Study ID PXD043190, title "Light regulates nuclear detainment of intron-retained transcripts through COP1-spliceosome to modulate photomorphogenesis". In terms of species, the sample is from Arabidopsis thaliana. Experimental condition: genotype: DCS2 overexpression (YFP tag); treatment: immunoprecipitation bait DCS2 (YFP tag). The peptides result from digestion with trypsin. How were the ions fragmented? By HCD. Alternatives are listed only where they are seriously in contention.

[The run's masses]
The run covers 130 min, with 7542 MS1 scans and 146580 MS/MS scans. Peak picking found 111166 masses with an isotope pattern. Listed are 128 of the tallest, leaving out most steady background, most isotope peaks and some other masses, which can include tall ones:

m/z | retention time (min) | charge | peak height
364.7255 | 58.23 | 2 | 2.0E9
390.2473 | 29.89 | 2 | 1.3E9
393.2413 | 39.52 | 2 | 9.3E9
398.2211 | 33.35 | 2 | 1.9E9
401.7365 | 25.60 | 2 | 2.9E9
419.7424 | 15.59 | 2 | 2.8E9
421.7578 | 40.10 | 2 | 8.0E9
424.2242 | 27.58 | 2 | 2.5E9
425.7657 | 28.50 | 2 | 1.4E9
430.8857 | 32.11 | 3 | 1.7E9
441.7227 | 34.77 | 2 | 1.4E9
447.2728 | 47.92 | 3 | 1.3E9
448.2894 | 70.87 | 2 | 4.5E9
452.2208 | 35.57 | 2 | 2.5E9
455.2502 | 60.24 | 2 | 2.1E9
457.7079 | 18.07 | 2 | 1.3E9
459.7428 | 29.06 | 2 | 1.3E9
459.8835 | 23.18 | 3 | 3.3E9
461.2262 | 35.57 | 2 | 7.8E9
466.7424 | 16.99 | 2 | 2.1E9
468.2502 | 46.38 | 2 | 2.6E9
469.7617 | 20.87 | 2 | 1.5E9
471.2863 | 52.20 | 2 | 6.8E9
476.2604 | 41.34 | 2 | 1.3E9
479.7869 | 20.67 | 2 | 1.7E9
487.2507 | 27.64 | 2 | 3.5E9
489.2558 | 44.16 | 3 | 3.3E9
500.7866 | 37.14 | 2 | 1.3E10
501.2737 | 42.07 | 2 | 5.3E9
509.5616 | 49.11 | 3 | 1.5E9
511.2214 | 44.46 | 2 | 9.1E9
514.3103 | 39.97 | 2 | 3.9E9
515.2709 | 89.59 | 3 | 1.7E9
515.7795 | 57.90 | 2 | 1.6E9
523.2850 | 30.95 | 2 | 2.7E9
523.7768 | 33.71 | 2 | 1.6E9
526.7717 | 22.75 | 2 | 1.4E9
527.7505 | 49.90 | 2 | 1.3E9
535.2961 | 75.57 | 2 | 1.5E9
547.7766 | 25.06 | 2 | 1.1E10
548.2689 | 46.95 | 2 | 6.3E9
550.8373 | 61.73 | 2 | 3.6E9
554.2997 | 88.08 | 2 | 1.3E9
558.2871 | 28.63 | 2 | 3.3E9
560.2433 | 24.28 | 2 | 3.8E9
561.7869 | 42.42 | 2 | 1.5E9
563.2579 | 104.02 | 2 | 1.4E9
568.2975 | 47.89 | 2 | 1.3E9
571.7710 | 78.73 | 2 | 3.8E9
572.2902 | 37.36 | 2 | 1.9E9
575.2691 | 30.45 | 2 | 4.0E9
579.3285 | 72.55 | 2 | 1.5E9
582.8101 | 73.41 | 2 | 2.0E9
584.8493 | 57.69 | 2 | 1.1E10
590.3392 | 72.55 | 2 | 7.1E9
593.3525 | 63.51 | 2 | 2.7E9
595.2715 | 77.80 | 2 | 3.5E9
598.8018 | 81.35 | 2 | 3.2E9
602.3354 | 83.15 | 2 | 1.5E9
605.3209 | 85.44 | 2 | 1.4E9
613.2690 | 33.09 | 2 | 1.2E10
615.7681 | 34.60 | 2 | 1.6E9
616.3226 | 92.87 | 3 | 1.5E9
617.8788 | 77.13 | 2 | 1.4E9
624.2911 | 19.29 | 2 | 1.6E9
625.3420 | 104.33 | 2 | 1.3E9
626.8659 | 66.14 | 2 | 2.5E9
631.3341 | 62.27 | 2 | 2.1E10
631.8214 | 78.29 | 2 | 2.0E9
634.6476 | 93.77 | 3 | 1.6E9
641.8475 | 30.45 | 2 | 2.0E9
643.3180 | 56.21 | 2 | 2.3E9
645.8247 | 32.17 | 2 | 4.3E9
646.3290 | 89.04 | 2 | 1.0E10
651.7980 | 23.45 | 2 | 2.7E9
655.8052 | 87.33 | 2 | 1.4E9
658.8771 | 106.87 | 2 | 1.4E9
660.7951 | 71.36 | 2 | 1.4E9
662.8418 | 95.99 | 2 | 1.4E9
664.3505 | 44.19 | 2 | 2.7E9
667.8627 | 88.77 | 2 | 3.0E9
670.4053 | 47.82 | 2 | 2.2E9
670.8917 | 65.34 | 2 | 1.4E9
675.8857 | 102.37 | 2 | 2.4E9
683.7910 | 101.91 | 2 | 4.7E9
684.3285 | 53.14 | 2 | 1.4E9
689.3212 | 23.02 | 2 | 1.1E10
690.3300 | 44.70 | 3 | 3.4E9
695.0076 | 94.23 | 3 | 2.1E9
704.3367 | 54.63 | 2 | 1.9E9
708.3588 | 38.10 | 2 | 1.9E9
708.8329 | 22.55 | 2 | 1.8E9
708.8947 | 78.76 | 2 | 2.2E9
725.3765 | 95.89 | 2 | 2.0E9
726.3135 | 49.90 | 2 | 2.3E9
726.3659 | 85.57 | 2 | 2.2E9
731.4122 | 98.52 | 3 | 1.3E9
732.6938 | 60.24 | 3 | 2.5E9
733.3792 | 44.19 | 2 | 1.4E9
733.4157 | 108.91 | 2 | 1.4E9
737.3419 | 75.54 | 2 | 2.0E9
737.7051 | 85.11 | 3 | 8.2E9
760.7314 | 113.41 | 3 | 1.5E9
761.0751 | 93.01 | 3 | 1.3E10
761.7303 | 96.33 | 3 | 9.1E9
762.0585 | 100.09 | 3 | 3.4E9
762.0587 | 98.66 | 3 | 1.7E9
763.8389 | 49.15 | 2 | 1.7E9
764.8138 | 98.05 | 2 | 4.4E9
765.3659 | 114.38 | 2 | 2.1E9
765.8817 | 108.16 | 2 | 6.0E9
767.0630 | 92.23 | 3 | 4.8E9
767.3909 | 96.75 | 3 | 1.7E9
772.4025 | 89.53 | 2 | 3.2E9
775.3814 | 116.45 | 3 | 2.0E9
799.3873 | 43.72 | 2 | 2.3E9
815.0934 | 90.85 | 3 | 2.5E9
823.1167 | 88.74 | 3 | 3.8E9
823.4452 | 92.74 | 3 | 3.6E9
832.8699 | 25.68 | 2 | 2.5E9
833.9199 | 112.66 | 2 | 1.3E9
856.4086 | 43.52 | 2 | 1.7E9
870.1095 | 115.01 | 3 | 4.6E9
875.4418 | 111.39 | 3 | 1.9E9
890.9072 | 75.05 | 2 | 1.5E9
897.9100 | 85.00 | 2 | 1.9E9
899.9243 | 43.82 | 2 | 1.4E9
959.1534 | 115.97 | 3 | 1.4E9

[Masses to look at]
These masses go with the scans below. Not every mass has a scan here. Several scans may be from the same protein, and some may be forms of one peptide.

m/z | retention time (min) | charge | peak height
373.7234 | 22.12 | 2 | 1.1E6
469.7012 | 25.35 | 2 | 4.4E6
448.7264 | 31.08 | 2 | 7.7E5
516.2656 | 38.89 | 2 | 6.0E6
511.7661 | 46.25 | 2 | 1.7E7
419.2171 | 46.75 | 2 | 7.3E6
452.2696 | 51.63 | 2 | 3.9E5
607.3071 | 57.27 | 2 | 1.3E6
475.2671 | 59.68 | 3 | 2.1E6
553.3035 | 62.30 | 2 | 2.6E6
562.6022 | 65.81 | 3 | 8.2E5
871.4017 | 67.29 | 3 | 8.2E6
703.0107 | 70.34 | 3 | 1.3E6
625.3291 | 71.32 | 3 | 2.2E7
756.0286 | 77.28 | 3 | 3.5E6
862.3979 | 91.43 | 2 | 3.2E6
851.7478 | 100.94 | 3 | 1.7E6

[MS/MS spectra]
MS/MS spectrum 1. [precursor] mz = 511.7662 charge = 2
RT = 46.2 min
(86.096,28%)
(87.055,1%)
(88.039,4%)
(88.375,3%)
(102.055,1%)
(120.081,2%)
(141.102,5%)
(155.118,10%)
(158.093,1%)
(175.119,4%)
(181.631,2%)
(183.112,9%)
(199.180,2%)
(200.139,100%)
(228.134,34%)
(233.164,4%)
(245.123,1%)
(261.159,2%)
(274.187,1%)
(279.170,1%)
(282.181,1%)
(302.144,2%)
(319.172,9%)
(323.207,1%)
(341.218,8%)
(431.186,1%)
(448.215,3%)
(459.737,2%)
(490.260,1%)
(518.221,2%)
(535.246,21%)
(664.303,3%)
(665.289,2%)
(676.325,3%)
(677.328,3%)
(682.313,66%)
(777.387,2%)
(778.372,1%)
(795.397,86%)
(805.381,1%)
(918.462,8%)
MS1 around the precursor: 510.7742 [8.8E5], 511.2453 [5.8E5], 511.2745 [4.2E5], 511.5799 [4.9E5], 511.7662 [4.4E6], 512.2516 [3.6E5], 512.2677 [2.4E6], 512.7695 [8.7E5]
Labelled peaks: immonium L/I = 86.096, a1+ = 87.055, immonium E = 102.055, immonium F = 120.081, y1-NH3+ = 158.093, y1+ = 175.119, a2+ = 200.139, b2+ = 228.134, IF-CO internal = 233.164, y2-NH3+ = 245.123, IF internal = 261.159, y3-NH3+ = 302.144, y3+ = 319.172, b3-H2O+ = 323.207, b3+ = 341.218, y4-NH3+ = 431.186, y4+ = 448.215, y5-NH3+ = 518.221, y5+ = 535.246, y6-H2O+ = 664.303, y6-NH3+ = 665.289, y6+ = 682.313, y7-H2O+ = 777.387, y7-NH3+ = 778.372, y7+ = 795.397
Best hit: NIIFSEGSR [0.99]
From: Serine/threonine-protein kinase STN7, chloroplastic (STN7, Q9S713)

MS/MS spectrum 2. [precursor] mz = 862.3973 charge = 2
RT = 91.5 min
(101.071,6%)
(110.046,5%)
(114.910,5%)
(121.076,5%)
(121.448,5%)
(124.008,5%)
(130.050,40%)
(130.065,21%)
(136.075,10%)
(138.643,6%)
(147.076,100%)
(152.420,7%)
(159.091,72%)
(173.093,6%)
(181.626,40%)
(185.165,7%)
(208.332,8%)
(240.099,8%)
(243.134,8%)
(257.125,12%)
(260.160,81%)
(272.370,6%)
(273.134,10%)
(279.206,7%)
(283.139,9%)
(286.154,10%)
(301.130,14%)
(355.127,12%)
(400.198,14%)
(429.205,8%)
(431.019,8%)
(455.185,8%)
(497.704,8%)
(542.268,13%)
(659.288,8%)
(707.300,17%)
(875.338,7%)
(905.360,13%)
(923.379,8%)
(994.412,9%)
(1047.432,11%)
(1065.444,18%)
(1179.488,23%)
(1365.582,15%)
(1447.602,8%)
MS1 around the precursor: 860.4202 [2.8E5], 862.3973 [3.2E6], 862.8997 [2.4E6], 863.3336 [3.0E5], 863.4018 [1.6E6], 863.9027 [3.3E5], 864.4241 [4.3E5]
Labelled peaks: immonium Q = 101.071, y1-NH3+ = 130.050, immonium Y = 136.075, y1+ = 147.076, immonium W = 159.091, b2+ = 173.093, y2-NH3+ = 243.134, QQ internal = 257.125, y2+ = 260.160, NW-CO internal = 273.134, b3-H2O+ = 283.139, WV internal = 286.154, NW internal = 301.130, NWV internal = 400.198, b4+ = 429.205, b6+ = 707.300, b8-H2O+ = 905.360, b8+ = 923.379, b9+ = 994.412, b10-H2O+ = 1047.432, b10+ = 1065.444, b11+ = 1179.488, b12+ = 1365.582, b13-NH3+ = 1447.602
Best hit: ATQQDYSEAANWVIQ [0.99]
From: Serine/threonine-protein kinase STN7, chloroplastic (STN7, Q9S713)

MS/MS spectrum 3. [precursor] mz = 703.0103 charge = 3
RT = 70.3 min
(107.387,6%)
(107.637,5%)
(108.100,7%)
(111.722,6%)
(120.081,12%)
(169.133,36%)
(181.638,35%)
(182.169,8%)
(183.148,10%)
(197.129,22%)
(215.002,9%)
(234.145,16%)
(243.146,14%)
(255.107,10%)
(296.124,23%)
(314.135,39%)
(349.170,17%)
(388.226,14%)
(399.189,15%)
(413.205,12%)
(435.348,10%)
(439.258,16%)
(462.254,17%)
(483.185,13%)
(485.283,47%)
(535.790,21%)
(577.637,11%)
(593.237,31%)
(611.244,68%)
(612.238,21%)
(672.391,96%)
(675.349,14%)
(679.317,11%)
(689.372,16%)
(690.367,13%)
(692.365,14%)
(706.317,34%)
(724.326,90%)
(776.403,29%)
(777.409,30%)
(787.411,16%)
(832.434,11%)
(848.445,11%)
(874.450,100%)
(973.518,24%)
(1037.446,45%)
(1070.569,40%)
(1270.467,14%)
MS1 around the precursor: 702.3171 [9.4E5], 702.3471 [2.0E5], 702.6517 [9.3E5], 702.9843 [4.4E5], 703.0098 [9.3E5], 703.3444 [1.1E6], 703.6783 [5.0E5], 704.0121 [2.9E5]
Labelled peaks: PV-CO internal = 169.133, PV internal = 197.129, y2+ = 234.145, PTD-H2O internal = 296.124, PTD internal = 314.135, y3+ = 349.170, DPVS internal = 399.189, TDPV internal = 413.205, DPIL internal = 439.258, y4+ = 462.254, b4+ = 483.185, y10++ = 535.790, b5-H2O+ = 593.237, b5+ = 611.244, y6+ = 672.391, b6-H2O+ = 706.317, b6+ = 724.326, y7+ = 787.411, y8+ = 874.450, y9+ = 973.518, b9+ = 1037.446, y10+ = 1070.569
Best hit: ESEHQIPTDPVSDPILDSK [0.99]
From: hypothetical protein (AT9943_LOCUS13906, A0A7G2ESA0)

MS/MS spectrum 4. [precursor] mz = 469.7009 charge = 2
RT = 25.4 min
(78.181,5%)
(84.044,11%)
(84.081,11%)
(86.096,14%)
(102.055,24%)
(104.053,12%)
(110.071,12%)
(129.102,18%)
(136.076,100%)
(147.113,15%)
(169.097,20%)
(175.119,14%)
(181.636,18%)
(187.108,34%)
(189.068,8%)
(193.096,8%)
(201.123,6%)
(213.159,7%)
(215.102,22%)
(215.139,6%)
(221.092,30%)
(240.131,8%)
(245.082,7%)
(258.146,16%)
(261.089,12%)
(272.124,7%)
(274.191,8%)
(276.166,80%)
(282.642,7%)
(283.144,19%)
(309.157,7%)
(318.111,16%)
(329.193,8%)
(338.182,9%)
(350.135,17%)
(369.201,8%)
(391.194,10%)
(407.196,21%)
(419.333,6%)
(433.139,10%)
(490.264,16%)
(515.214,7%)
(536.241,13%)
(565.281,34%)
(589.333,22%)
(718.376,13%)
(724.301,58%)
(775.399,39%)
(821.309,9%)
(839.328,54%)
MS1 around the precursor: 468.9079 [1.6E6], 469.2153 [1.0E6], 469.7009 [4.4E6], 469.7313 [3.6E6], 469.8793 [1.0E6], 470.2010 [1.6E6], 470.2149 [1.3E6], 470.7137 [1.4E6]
Labelled peaks: immonium E-H2O = 84.044, immonium K-NH3 = 84.081, immonium E = 102.055, immonium M = 104.053, y1-H2O+ = 129.102, y1+ = 147.113, a2+ = 187.108, b2+ = 215.102, y2-H2O+ = 258.146, b3+ = 272.124, GME internal = 318.111, y3+ = 407.196, DGME internal = 433.139, y4+ = 536.241, y6+ = 724.301, y7+ = 839.328
Best hit: VDGMEMEK [0.99]
From: CASP-like protein 1E1 (At4g15630, Q8L8Z1)

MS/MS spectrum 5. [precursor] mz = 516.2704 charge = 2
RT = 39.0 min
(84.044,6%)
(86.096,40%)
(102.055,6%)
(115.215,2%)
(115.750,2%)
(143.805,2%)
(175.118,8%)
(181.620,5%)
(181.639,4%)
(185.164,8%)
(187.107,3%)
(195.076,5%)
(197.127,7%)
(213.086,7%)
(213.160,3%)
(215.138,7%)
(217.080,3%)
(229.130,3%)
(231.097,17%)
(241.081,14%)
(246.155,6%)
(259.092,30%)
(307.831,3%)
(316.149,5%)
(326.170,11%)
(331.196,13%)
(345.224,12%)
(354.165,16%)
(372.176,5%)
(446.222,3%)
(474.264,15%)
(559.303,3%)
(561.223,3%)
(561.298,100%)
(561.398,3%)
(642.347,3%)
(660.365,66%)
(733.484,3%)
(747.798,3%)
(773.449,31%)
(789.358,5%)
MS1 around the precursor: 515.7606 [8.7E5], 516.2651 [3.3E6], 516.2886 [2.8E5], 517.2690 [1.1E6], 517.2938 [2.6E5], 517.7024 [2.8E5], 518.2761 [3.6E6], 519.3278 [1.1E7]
Labelled peaks: immonium E-H2O = 84.044, immonium L/I = 86.096, a1+ = 102.055, y1+ = 175.118, IV-CO internal = 185.164, VS internal = 187.107, IV internal = 213.160, SE internal = 217.080, y2-NH3+ = 229.130, a2+ = 231.097, b2-H2O+ = 241.081, y2+ = 246.155, b2+ = 259.092, VSE internal = 316.149, y3+ = 345.224, b3-H2O+ = 354.165, b3+ = 372.176, y4+ = 474.264, y5+ = 561.298, y6+ = 660.365, y7+ = 773.449
Best hit: EEIVSEVAR [0.99]
From: hypothetical protein (AT9943_LOCUS22036, A0A7G2FFY4)

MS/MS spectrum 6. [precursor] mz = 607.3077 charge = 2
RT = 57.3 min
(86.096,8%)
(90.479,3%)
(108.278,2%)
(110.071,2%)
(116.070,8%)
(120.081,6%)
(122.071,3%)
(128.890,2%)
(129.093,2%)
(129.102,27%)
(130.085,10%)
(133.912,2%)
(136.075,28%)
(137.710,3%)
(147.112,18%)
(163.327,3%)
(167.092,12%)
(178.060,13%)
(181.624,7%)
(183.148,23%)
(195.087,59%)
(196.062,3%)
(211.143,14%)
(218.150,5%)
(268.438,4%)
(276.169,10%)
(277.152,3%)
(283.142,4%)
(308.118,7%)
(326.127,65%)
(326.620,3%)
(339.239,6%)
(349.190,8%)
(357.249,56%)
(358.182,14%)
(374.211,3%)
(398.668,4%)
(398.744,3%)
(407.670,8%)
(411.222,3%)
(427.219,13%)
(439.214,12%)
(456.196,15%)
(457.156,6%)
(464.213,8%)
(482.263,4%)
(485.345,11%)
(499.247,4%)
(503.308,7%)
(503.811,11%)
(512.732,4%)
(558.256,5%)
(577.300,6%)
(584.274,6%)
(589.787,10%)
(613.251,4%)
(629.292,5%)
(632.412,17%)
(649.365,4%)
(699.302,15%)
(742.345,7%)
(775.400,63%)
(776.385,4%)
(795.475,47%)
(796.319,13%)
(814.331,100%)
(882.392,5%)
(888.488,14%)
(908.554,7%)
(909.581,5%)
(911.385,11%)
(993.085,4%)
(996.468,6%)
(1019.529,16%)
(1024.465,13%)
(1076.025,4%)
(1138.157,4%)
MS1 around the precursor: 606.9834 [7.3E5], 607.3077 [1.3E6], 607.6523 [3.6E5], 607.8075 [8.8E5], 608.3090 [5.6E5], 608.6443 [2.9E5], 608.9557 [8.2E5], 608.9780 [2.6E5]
Labelled peaks: immonium L/I = 86.096, immonium H = 110.071, y1-H2O+ = 129.102, y1-NH3+ = 130.085, y1+ = 147.112, a2+ = 167.092, b2+ = 195.087, y2+ = 218.150, b3-H2O+ = 308.118, b3+ = 326.127, y3+ = 349.190, PTLD internal = 427.219, b4+ = 439.214, y4+ = 464.213, PTLDM internal = 558.256, y5+ = 577.300, PTLDMA internal = 629.292, y7+ = 775.400, y8+ = 888.488, b9+ = 996.468, y9+ = 1019.529
Best hit: GHMIPTLDMAK [0.99]
From: UDP-glycosyltransferase 73B1 (UGT73B1, Q8VZE9) (or a close relative)

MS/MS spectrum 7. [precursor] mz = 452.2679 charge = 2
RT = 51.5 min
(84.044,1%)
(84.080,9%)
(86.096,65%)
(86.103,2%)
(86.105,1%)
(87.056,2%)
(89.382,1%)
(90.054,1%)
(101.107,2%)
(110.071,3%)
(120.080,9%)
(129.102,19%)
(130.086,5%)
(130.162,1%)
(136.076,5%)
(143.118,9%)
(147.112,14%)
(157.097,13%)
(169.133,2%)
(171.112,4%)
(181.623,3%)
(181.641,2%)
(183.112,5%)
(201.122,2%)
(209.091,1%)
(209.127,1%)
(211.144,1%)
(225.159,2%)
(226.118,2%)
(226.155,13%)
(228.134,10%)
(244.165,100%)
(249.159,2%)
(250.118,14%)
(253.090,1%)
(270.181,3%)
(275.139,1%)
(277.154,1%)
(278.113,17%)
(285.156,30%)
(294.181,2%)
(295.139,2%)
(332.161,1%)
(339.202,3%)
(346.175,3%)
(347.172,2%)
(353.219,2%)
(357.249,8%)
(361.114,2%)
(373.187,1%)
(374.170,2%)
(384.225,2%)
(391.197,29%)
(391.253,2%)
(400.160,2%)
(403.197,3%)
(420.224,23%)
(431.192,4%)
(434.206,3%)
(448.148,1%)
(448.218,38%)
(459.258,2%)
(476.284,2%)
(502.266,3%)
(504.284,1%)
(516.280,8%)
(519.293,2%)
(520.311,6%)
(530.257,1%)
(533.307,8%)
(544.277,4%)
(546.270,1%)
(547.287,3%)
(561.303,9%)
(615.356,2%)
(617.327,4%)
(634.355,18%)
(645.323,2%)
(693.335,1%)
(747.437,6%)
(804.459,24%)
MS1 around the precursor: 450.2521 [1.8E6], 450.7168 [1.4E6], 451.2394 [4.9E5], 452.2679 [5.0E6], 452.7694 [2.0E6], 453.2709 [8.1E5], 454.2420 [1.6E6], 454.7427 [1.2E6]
Labelled peaks: immonium K-NH3 = 84.080, immonium L/I = 86.096, immonium N = 87.056, immonium K = 101.107, a2+ = 129.102, y1-NH3+ = 130.086, immonium Y = 136.076, GI-CO internal = 143.118, y1+ = 147.112, b2+ = 157.097, GI internal = 171.112, IP internal = 211.144, y2-H2O+ = 226.155, IN internal = 228.134, y2+ = 244.165, YI-CO internal = 249.159, NY-CO internal = 250.118, b3+ = 270.181, YI internal = 277.154, NY internal = 278.113, GIN internal = 285.156, y3+ = 357.249, b4+ = 384.225, INY internal = 391.197, GINY internal = 448.218, INYI internal = 504.284, a5+ = 519.293, y4+ = 520.311, b5-NH3+ = 530.257, b5+ = 547.287, y5-NH3+ = 617.327, y5+ = 634.355, y6+ = 747.437, y7+ = 804.459
Best hit: VGINYIPK [0.99]
From: Serine/threonine-protein kinase STN7, chloroplastic (STN7, Q9S713)

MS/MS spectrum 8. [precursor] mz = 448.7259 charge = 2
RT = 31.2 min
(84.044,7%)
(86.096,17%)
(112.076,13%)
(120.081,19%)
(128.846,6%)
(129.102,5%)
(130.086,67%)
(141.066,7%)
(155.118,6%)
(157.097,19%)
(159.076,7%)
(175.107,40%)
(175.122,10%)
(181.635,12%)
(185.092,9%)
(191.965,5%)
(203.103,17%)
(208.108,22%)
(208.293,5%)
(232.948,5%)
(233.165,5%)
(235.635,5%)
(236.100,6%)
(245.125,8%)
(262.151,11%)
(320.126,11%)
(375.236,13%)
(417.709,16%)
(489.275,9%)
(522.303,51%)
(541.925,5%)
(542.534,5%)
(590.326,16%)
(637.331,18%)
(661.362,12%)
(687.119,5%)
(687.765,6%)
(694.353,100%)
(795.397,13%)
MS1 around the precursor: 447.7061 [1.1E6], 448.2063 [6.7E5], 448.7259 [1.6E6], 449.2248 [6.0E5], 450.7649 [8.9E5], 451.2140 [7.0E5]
Labelled peaks: immonium L/I = 86.096, immonium F = 120.081, TG-H2O internal = 141.066, TG internal = 159.076, a2+ = 175.107, y1+ = 175.122, b2-H2O+ = 185.092, b2+ = 203.103, y2-NH3+ = 245.125, y2+ = 262.151, GDF internal = 320.126, y3+ = 375.236, y4+ = 522.303, y5+ = 637.331, y6+ = 694.353, y7+ = 795.397
Best hit: TTGDFISR [0.99]
From: a variant or close relative of UDP-glycosyltransferase 73B1 (UGT73B1, Q8VZE9)

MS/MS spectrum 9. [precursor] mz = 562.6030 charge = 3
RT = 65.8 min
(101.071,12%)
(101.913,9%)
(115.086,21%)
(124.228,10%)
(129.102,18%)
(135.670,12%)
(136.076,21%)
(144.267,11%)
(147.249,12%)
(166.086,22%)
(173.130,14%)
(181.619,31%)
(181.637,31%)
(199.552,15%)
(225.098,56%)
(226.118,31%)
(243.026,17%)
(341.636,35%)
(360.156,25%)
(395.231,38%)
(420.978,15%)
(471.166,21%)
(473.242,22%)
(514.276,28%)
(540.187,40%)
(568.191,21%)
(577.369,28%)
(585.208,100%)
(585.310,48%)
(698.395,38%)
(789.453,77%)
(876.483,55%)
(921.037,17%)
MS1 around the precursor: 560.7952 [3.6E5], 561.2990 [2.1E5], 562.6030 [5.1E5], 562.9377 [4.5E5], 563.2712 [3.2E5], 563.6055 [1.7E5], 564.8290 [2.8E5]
Labelled peaks: immonium Q = 101.071, y1-H2O+ = 129.102, b2+ = 225.098, PQ internal = 226.118, b6++ = 341.636, PDF internal = 360.156, y7++ = 395.231, b4+ = 471.166, PDFL internal = 473.242, y5+ = 577.369, b5+ = 585.208, y7+ = 789.453, y8+ = 876.483
Best hit: SHMDNPQSPDFLLGK [0.99]
From: DExH-box ATP-dependent RNA helicase DExH12 (BRR2A, Q9SYP1)

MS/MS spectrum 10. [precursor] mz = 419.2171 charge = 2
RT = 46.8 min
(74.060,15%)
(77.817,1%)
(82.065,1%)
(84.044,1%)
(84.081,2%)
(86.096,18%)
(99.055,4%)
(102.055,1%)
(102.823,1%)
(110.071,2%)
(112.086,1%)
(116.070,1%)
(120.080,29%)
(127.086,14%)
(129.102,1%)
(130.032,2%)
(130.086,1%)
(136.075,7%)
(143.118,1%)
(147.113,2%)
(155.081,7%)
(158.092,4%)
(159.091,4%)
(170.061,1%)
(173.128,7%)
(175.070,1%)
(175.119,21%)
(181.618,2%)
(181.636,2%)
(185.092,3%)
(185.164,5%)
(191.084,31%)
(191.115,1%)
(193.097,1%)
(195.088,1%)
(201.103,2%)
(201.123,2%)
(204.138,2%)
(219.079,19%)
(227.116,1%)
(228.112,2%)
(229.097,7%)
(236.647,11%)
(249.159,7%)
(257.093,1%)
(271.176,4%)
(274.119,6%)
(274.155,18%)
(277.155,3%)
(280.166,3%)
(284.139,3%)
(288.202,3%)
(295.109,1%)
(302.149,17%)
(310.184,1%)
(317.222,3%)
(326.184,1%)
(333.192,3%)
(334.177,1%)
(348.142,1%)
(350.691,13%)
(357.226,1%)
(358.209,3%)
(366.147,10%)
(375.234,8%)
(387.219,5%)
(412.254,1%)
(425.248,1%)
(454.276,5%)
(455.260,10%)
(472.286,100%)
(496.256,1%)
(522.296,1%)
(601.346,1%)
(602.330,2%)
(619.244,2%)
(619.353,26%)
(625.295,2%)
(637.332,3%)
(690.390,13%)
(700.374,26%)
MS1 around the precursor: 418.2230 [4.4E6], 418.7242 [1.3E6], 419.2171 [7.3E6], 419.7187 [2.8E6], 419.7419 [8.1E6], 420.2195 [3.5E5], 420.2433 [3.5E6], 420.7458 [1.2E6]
Labelled peaks: immonium L/I = 86.096, immonium R-NH3 = 112.086, immonium F = 120.080, b2-CH4SO+ = 155.081, y1-NH3+ = 158.092, SL-CO internal = 173.128, y1+ = 175.119, PS internal = 185.092, a2+ = 191.084, SL internal = 201.123, b2+ = 219.079, y4++ = 236.647, y2-NH3+ = 271.176, y2+ = 288.202, b3-CH4SO+ = 302.149, y5++ = 310.184, y3-H2O+ = 357.226, y3-NH3+ = 358.209, b3+ = 366.147, y3+ = 375.234, parent-CH4SO++ = 387.219, y4-H2O+ = 454.276, y4-NH3+ = 455.260, y4+ = 472.286, y5-H2O+ = 601.346, y5-NH3+ = 602.330, y5+ = 619.353, y6+ = 690.390
Best hit: M[Oxidation]AFPSLR [0.99]
From: Serine/threonine-protein kinase STN7, chloroplastic (STN7, Q9S713)

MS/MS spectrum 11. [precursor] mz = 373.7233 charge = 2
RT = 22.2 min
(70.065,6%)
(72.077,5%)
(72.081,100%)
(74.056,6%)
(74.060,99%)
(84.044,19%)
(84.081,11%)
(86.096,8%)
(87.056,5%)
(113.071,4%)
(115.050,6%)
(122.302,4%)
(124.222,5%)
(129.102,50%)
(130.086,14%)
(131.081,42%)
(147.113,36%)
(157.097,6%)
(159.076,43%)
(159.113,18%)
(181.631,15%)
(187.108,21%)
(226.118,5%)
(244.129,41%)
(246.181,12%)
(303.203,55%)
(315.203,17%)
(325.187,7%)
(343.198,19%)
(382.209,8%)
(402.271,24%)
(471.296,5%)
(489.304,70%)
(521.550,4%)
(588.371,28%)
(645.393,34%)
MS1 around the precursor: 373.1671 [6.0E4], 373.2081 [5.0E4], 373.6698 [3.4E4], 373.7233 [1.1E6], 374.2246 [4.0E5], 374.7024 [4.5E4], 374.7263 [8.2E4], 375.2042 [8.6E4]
Labelled peaks: immonium V = 72.081, a1+ = 74.060, immonium K-NH3 = 84.081, y1-H2O+ = 129.102, y1-NH3+ = 130.086, a2+ = 131.081, y1+ = 147.113, GV internal = 157.097, b2+ = 159.076, VS-CO internal = 159.113, VS internal = 187.108, GVS-H2O internal = 226.118, GVS internal = 244.129, y2+ = 246.181, y3+ = 303.203, GVSV internal = 343.198, y4+ = 402.271, y5-H2O+ = 471.296, y5+ = 489.304, y6+ = 588.371, y7+ = 645.393
Best hit: TGVSVGVK [0.99]
From: UDP-glycosyltransferase 73B1 (UGT73B1, Q8VZE9)

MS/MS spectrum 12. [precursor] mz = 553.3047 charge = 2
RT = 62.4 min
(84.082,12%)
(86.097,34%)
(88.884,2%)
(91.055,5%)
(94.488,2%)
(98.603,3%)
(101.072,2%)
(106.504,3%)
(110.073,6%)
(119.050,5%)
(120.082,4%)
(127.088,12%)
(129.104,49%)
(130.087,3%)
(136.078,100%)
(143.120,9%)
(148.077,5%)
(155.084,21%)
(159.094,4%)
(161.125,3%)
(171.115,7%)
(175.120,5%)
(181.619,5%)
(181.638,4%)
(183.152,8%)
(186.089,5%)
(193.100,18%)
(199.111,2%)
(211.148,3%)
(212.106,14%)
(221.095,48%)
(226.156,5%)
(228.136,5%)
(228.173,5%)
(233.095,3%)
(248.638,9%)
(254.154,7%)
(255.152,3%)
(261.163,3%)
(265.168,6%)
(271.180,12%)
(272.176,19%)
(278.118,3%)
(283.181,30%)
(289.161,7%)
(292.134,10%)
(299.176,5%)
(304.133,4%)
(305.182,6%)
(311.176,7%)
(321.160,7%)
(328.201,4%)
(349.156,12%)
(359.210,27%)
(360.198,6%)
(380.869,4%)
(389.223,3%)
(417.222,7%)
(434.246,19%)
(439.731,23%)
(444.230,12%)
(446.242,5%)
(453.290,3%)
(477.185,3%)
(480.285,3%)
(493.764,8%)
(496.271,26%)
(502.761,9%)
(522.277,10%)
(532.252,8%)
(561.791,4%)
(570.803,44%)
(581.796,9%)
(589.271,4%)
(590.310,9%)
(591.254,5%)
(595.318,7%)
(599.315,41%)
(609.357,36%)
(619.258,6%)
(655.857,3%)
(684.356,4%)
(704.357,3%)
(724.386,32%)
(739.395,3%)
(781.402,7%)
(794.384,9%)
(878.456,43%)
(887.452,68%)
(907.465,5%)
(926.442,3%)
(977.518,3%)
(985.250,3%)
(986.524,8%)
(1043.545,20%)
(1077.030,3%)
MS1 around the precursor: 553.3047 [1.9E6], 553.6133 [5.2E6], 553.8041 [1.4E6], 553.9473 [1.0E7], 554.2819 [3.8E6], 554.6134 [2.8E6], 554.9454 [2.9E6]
Labelled peaks: immonium K-NH3 = 84.082, immonium L/I = 86.097, y1-H2O+ = 129.104, y1-NH3+ = 130.087, immonium Y = 136.078, immonium W = 159.094, b2-NH3+ = 211.148, b2+ = 228.173, y5-H2O++ = 289.161, y7++ = 439.731, y4+ = 480.285, y5+ = 595.318, PWDGY internal = 619.258, y6+ = 781.402, y7+ = 878.456, y8+ = 977.518
Best hit: KVPWDGYLK [0.95]
From: Glycerol-3-phosphate acyltransferase 9 (GPAT9, Q8GWG0)
Probable co-eluting peptide: YGAGIGPGVYDIHSPR [z=3] - y1+ = 175.120, b2+ = 221.095, y2+ = 272.176, b3+ = 292.134, b4+ = 349.156, y3+ = 359.210, y4+ = 496.271, y5+ = 609.357, y6+ = 724.386, y7+ = 887.452, y8+ = 986.524, y9+ = 1043.545

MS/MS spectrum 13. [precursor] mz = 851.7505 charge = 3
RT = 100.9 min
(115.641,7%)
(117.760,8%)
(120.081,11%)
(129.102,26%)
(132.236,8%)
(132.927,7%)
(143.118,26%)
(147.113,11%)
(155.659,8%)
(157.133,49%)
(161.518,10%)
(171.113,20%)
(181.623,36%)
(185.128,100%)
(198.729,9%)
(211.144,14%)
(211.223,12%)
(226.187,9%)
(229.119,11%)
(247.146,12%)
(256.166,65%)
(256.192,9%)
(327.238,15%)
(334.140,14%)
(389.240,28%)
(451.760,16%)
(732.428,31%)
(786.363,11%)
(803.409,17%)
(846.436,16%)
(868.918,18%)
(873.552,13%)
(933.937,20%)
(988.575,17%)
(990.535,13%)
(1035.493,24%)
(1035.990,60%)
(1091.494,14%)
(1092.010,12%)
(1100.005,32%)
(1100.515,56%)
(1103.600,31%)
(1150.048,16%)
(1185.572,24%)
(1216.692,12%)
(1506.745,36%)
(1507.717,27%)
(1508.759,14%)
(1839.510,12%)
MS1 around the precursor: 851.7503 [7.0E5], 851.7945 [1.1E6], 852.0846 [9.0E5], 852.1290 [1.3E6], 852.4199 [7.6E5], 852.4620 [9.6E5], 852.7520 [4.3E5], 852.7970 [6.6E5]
Labelled peaks: immonium F = 120.081, y1-H2O+ = 129.102, AV-CO internal = 143.118, y1+ = 147.113, a2+ = 157.133, AV internal = 171.113, b2+ = 185.128, VE internal = 229.119, FV internal = 247.146, b3+ = 256.166, EGF internal = 334.140, y3+ = 389.240, y6+ = 732.428, y14++ = 803.409, y15++ = 868.918, y18++ = 1035.493, y19-NH3++ = 1091.494, y19++ = 1100.005, y19++ iso1 = 1100.515, y13+ = 1506.745
Best hit: LAAVEGFEMVSGDEKEEPFVLEK [0.90]
From: Mitochondrial ATP-independent inner membrane protease subunit 2 (IMP1B, Q84VZ6)

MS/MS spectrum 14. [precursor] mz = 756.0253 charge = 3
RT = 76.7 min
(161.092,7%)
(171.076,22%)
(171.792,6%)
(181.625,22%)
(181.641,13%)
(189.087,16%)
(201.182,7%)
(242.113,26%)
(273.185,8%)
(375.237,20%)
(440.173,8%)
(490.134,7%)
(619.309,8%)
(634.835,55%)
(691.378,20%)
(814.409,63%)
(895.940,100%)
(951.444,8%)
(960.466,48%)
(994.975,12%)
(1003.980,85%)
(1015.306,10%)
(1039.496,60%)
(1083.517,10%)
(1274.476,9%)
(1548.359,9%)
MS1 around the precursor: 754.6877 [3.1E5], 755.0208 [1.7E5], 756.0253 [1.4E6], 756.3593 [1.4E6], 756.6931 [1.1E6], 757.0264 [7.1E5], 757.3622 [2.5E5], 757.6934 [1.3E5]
Labelled peaks: a2+ = 161.092, b2-H2O+ = 171.076, b2+ = 189.087, b3-H2O+ = 242.113, y3+ = 375.237, y5+ = 619.309, y11++ = 634.835, y12++ = 691.378, y14++ = 814.409, y15++ = 895.940, y16-H2O++ = 951.444, y16++ = 960.466, y17-H2O++ = 994.975, y17++ = 1003.980, y18++ = 1039.496
Best hit: TSASEYDMIPIRPGEEDTVR [0.90]
From: DExH-box ATP-dependent RNA helicase DExH12 (BRR2A, Q9SYP1)

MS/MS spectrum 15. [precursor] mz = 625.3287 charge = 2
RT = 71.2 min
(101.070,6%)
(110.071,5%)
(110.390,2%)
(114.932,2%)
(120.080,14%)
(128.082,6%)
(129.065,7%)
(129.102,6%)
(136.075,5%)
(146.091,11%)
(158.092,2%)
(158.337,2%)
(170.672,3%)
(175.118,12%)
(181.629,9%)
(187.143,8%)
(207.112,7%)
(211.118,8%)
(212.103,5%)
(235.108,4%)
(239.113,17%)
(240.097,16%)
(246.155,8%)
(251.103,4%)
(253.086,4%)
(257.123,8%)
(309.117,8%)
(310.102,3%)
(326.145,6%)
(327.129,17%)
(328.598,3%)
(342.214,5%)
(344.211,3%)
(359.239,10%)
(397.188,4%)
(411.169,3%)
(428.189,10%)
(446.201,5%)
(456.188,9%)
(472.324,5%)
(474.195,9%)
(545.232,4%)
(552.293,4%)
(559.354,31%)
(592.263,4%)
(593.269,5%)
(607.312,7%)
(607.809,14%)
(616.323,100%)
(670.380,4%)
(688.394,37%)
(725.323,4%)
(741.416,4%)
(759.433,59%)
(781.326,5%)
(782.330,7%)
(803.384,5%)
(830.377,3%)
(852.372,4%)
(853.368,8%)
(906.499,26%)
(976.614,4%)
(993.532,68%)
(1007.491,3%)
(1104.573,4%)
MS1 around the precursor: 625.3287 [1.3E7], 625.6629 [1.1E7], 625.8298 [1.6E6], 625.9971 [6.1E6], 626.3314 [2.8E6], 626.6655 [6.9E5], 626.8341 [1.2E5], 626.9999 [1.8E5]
Labelled peaks: a1+ = 101.070, immonium F = 120.080, y1-NH3+ = 158.092, y1+ = 175.118, SF-CO internal = 207.112, SF internal = 235.108, b2-H2O+ = 239.113, b2-NH3+ = 240.097, y2+ = 246.155, b2+ = 257.123, b3-H2O+ = 326.145, b3-NH3+ = 327.129, y3-NH3+ = 342.214, y3+ = 359.239, y4+ = 472.324, b4-NH3+ = 474.195, b5-NH3+ = 545.232, y10-H2O++ = 552.293, y5+ = 559.354, parent-H2O++ = 616.323, y6-H2O+ = 670.380, y6+ = 688.394, y7-H2O+ = 741.416, y7+ = 759.433, y8+ = 906.499, y9+ = 993.532, y10-NH3+ = 1104.573
Best hit: QQSFAESILAR [0.99]
From: Glycerol-3-phosphate acyltransferase 9 (GPAT9, Q8GWG0)

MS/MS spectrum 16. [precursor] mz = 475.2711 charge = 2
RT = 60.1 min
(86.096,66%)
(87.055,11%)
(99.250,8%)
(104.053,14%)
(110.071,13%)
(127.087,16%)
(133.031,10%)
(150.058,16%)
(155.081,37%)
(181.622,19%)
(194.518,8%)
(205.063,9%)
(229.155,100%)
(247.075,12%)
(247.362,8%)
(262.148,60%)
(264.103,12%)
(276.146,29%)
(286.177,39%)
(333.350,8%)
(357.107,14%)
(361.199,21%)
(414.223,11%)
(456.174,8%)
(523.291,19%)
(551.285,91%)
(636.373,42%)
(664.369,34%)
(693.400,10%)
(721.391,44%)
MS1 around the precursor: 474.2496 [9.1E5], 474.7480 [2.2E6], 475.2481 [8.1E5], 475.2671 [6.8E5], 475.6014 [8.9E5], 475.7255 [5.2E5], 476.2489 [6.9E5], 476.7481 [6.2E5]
Labelled peaks: immonium L/I = 86.096, immonium H = 110.071, GP-CO internal = 127.087, GP internal = 155.081, y2+ = 229.155, b4++ = 276.146, y3+ = 286.177, b6++ = 361.199, b3+ = 414.223, a4+ = 523.291, b4+ = 551.285, a5+ = 636.373, b5+ = 664.369, a6+ = 693.400, b6+ = 721.391
Best hit: RAWHIGPL [0.90]
From: UDP-glycosyltransferase 73B1 (UGT73B1, Q8VZE9) (or a close relative)

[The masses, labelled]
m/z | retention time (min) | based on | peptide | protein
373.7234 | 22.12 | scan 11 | TGVSVGVK | UGT73B1
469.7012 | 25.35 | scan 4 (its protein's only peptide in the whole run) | VDGMEMEK | At4g15630 (rests on one peptide)
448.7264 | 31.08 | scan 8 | TTGDFISR | a variant or close relative of UGT73B1
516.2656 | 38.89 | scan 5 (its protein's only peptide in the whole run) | EEIVSEVAR | hypothetical protein (A0A7G2FFY4) (rests on one peptide)
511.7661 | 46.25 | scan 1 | NIIFSEGSR | STN7
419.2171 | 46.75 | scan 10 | M[Oxidation]AFPSLR | STN7
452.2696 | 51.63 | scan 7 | VGINYIPK | STN7
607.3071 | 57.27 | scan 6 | GHMIPTLDMAK | UGT73B1 (or a close relative)
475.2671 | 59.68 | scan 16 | RAWHIGPL | UGT73B1 (or a close relative)
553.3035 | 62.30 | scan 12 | KVPWDGYLK | GPAT9
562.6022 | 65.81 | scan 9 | SHMDNPQSPDFLLGK | BRR2A
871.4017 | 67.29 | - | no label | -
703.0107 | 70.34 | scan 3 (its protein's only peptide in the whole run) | ESEHQIPTDPVSDPILDSK | hypothetical protein (A0A7G2ESA0) (rests on one peptide)
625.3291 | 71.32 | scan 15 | QQSFAESILAR | GPAT9
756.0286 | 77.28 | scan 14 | TSASEYDMIPIRPGEEDTVR | BRR2A
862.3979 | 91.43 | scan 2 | ATQQDYSEAANWVIQ | STN7
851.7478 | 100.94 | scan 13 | LAAVEGFEMVSGDEKEEPFVLEK | IMP1B

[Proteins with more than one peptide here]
- Scans 1, 2, 7 and 10: 4 peptides of Serine/threonine-protein kinase STN7, chloroplastic (STN7, Q9S713). These scans cover residues 284-292, 307-314, 371-377 and 473-487 of its 562 residues.
- Scans 6, 8, 11 and 16: 4 peptides of UDP-glycosyltransferase 73B1 (UGT73B1, Q8VZE9) or of its close relatives.
- Scans 9 and 14: 2 peptides of DExH-box ATP-dependent RNA helicase DExH12 (BRR2A, Q9SYP1). These scans cover residues 1606-1620 and 1877-1896 of its 2171 residues.
- Scans 12 and 15: 2 peptides of Glycerol-3-phosphate acyltransferase 9 (GPAT9, Q8GWG0). These scans cover residues 341-349 and 362-372 of its 376 residues.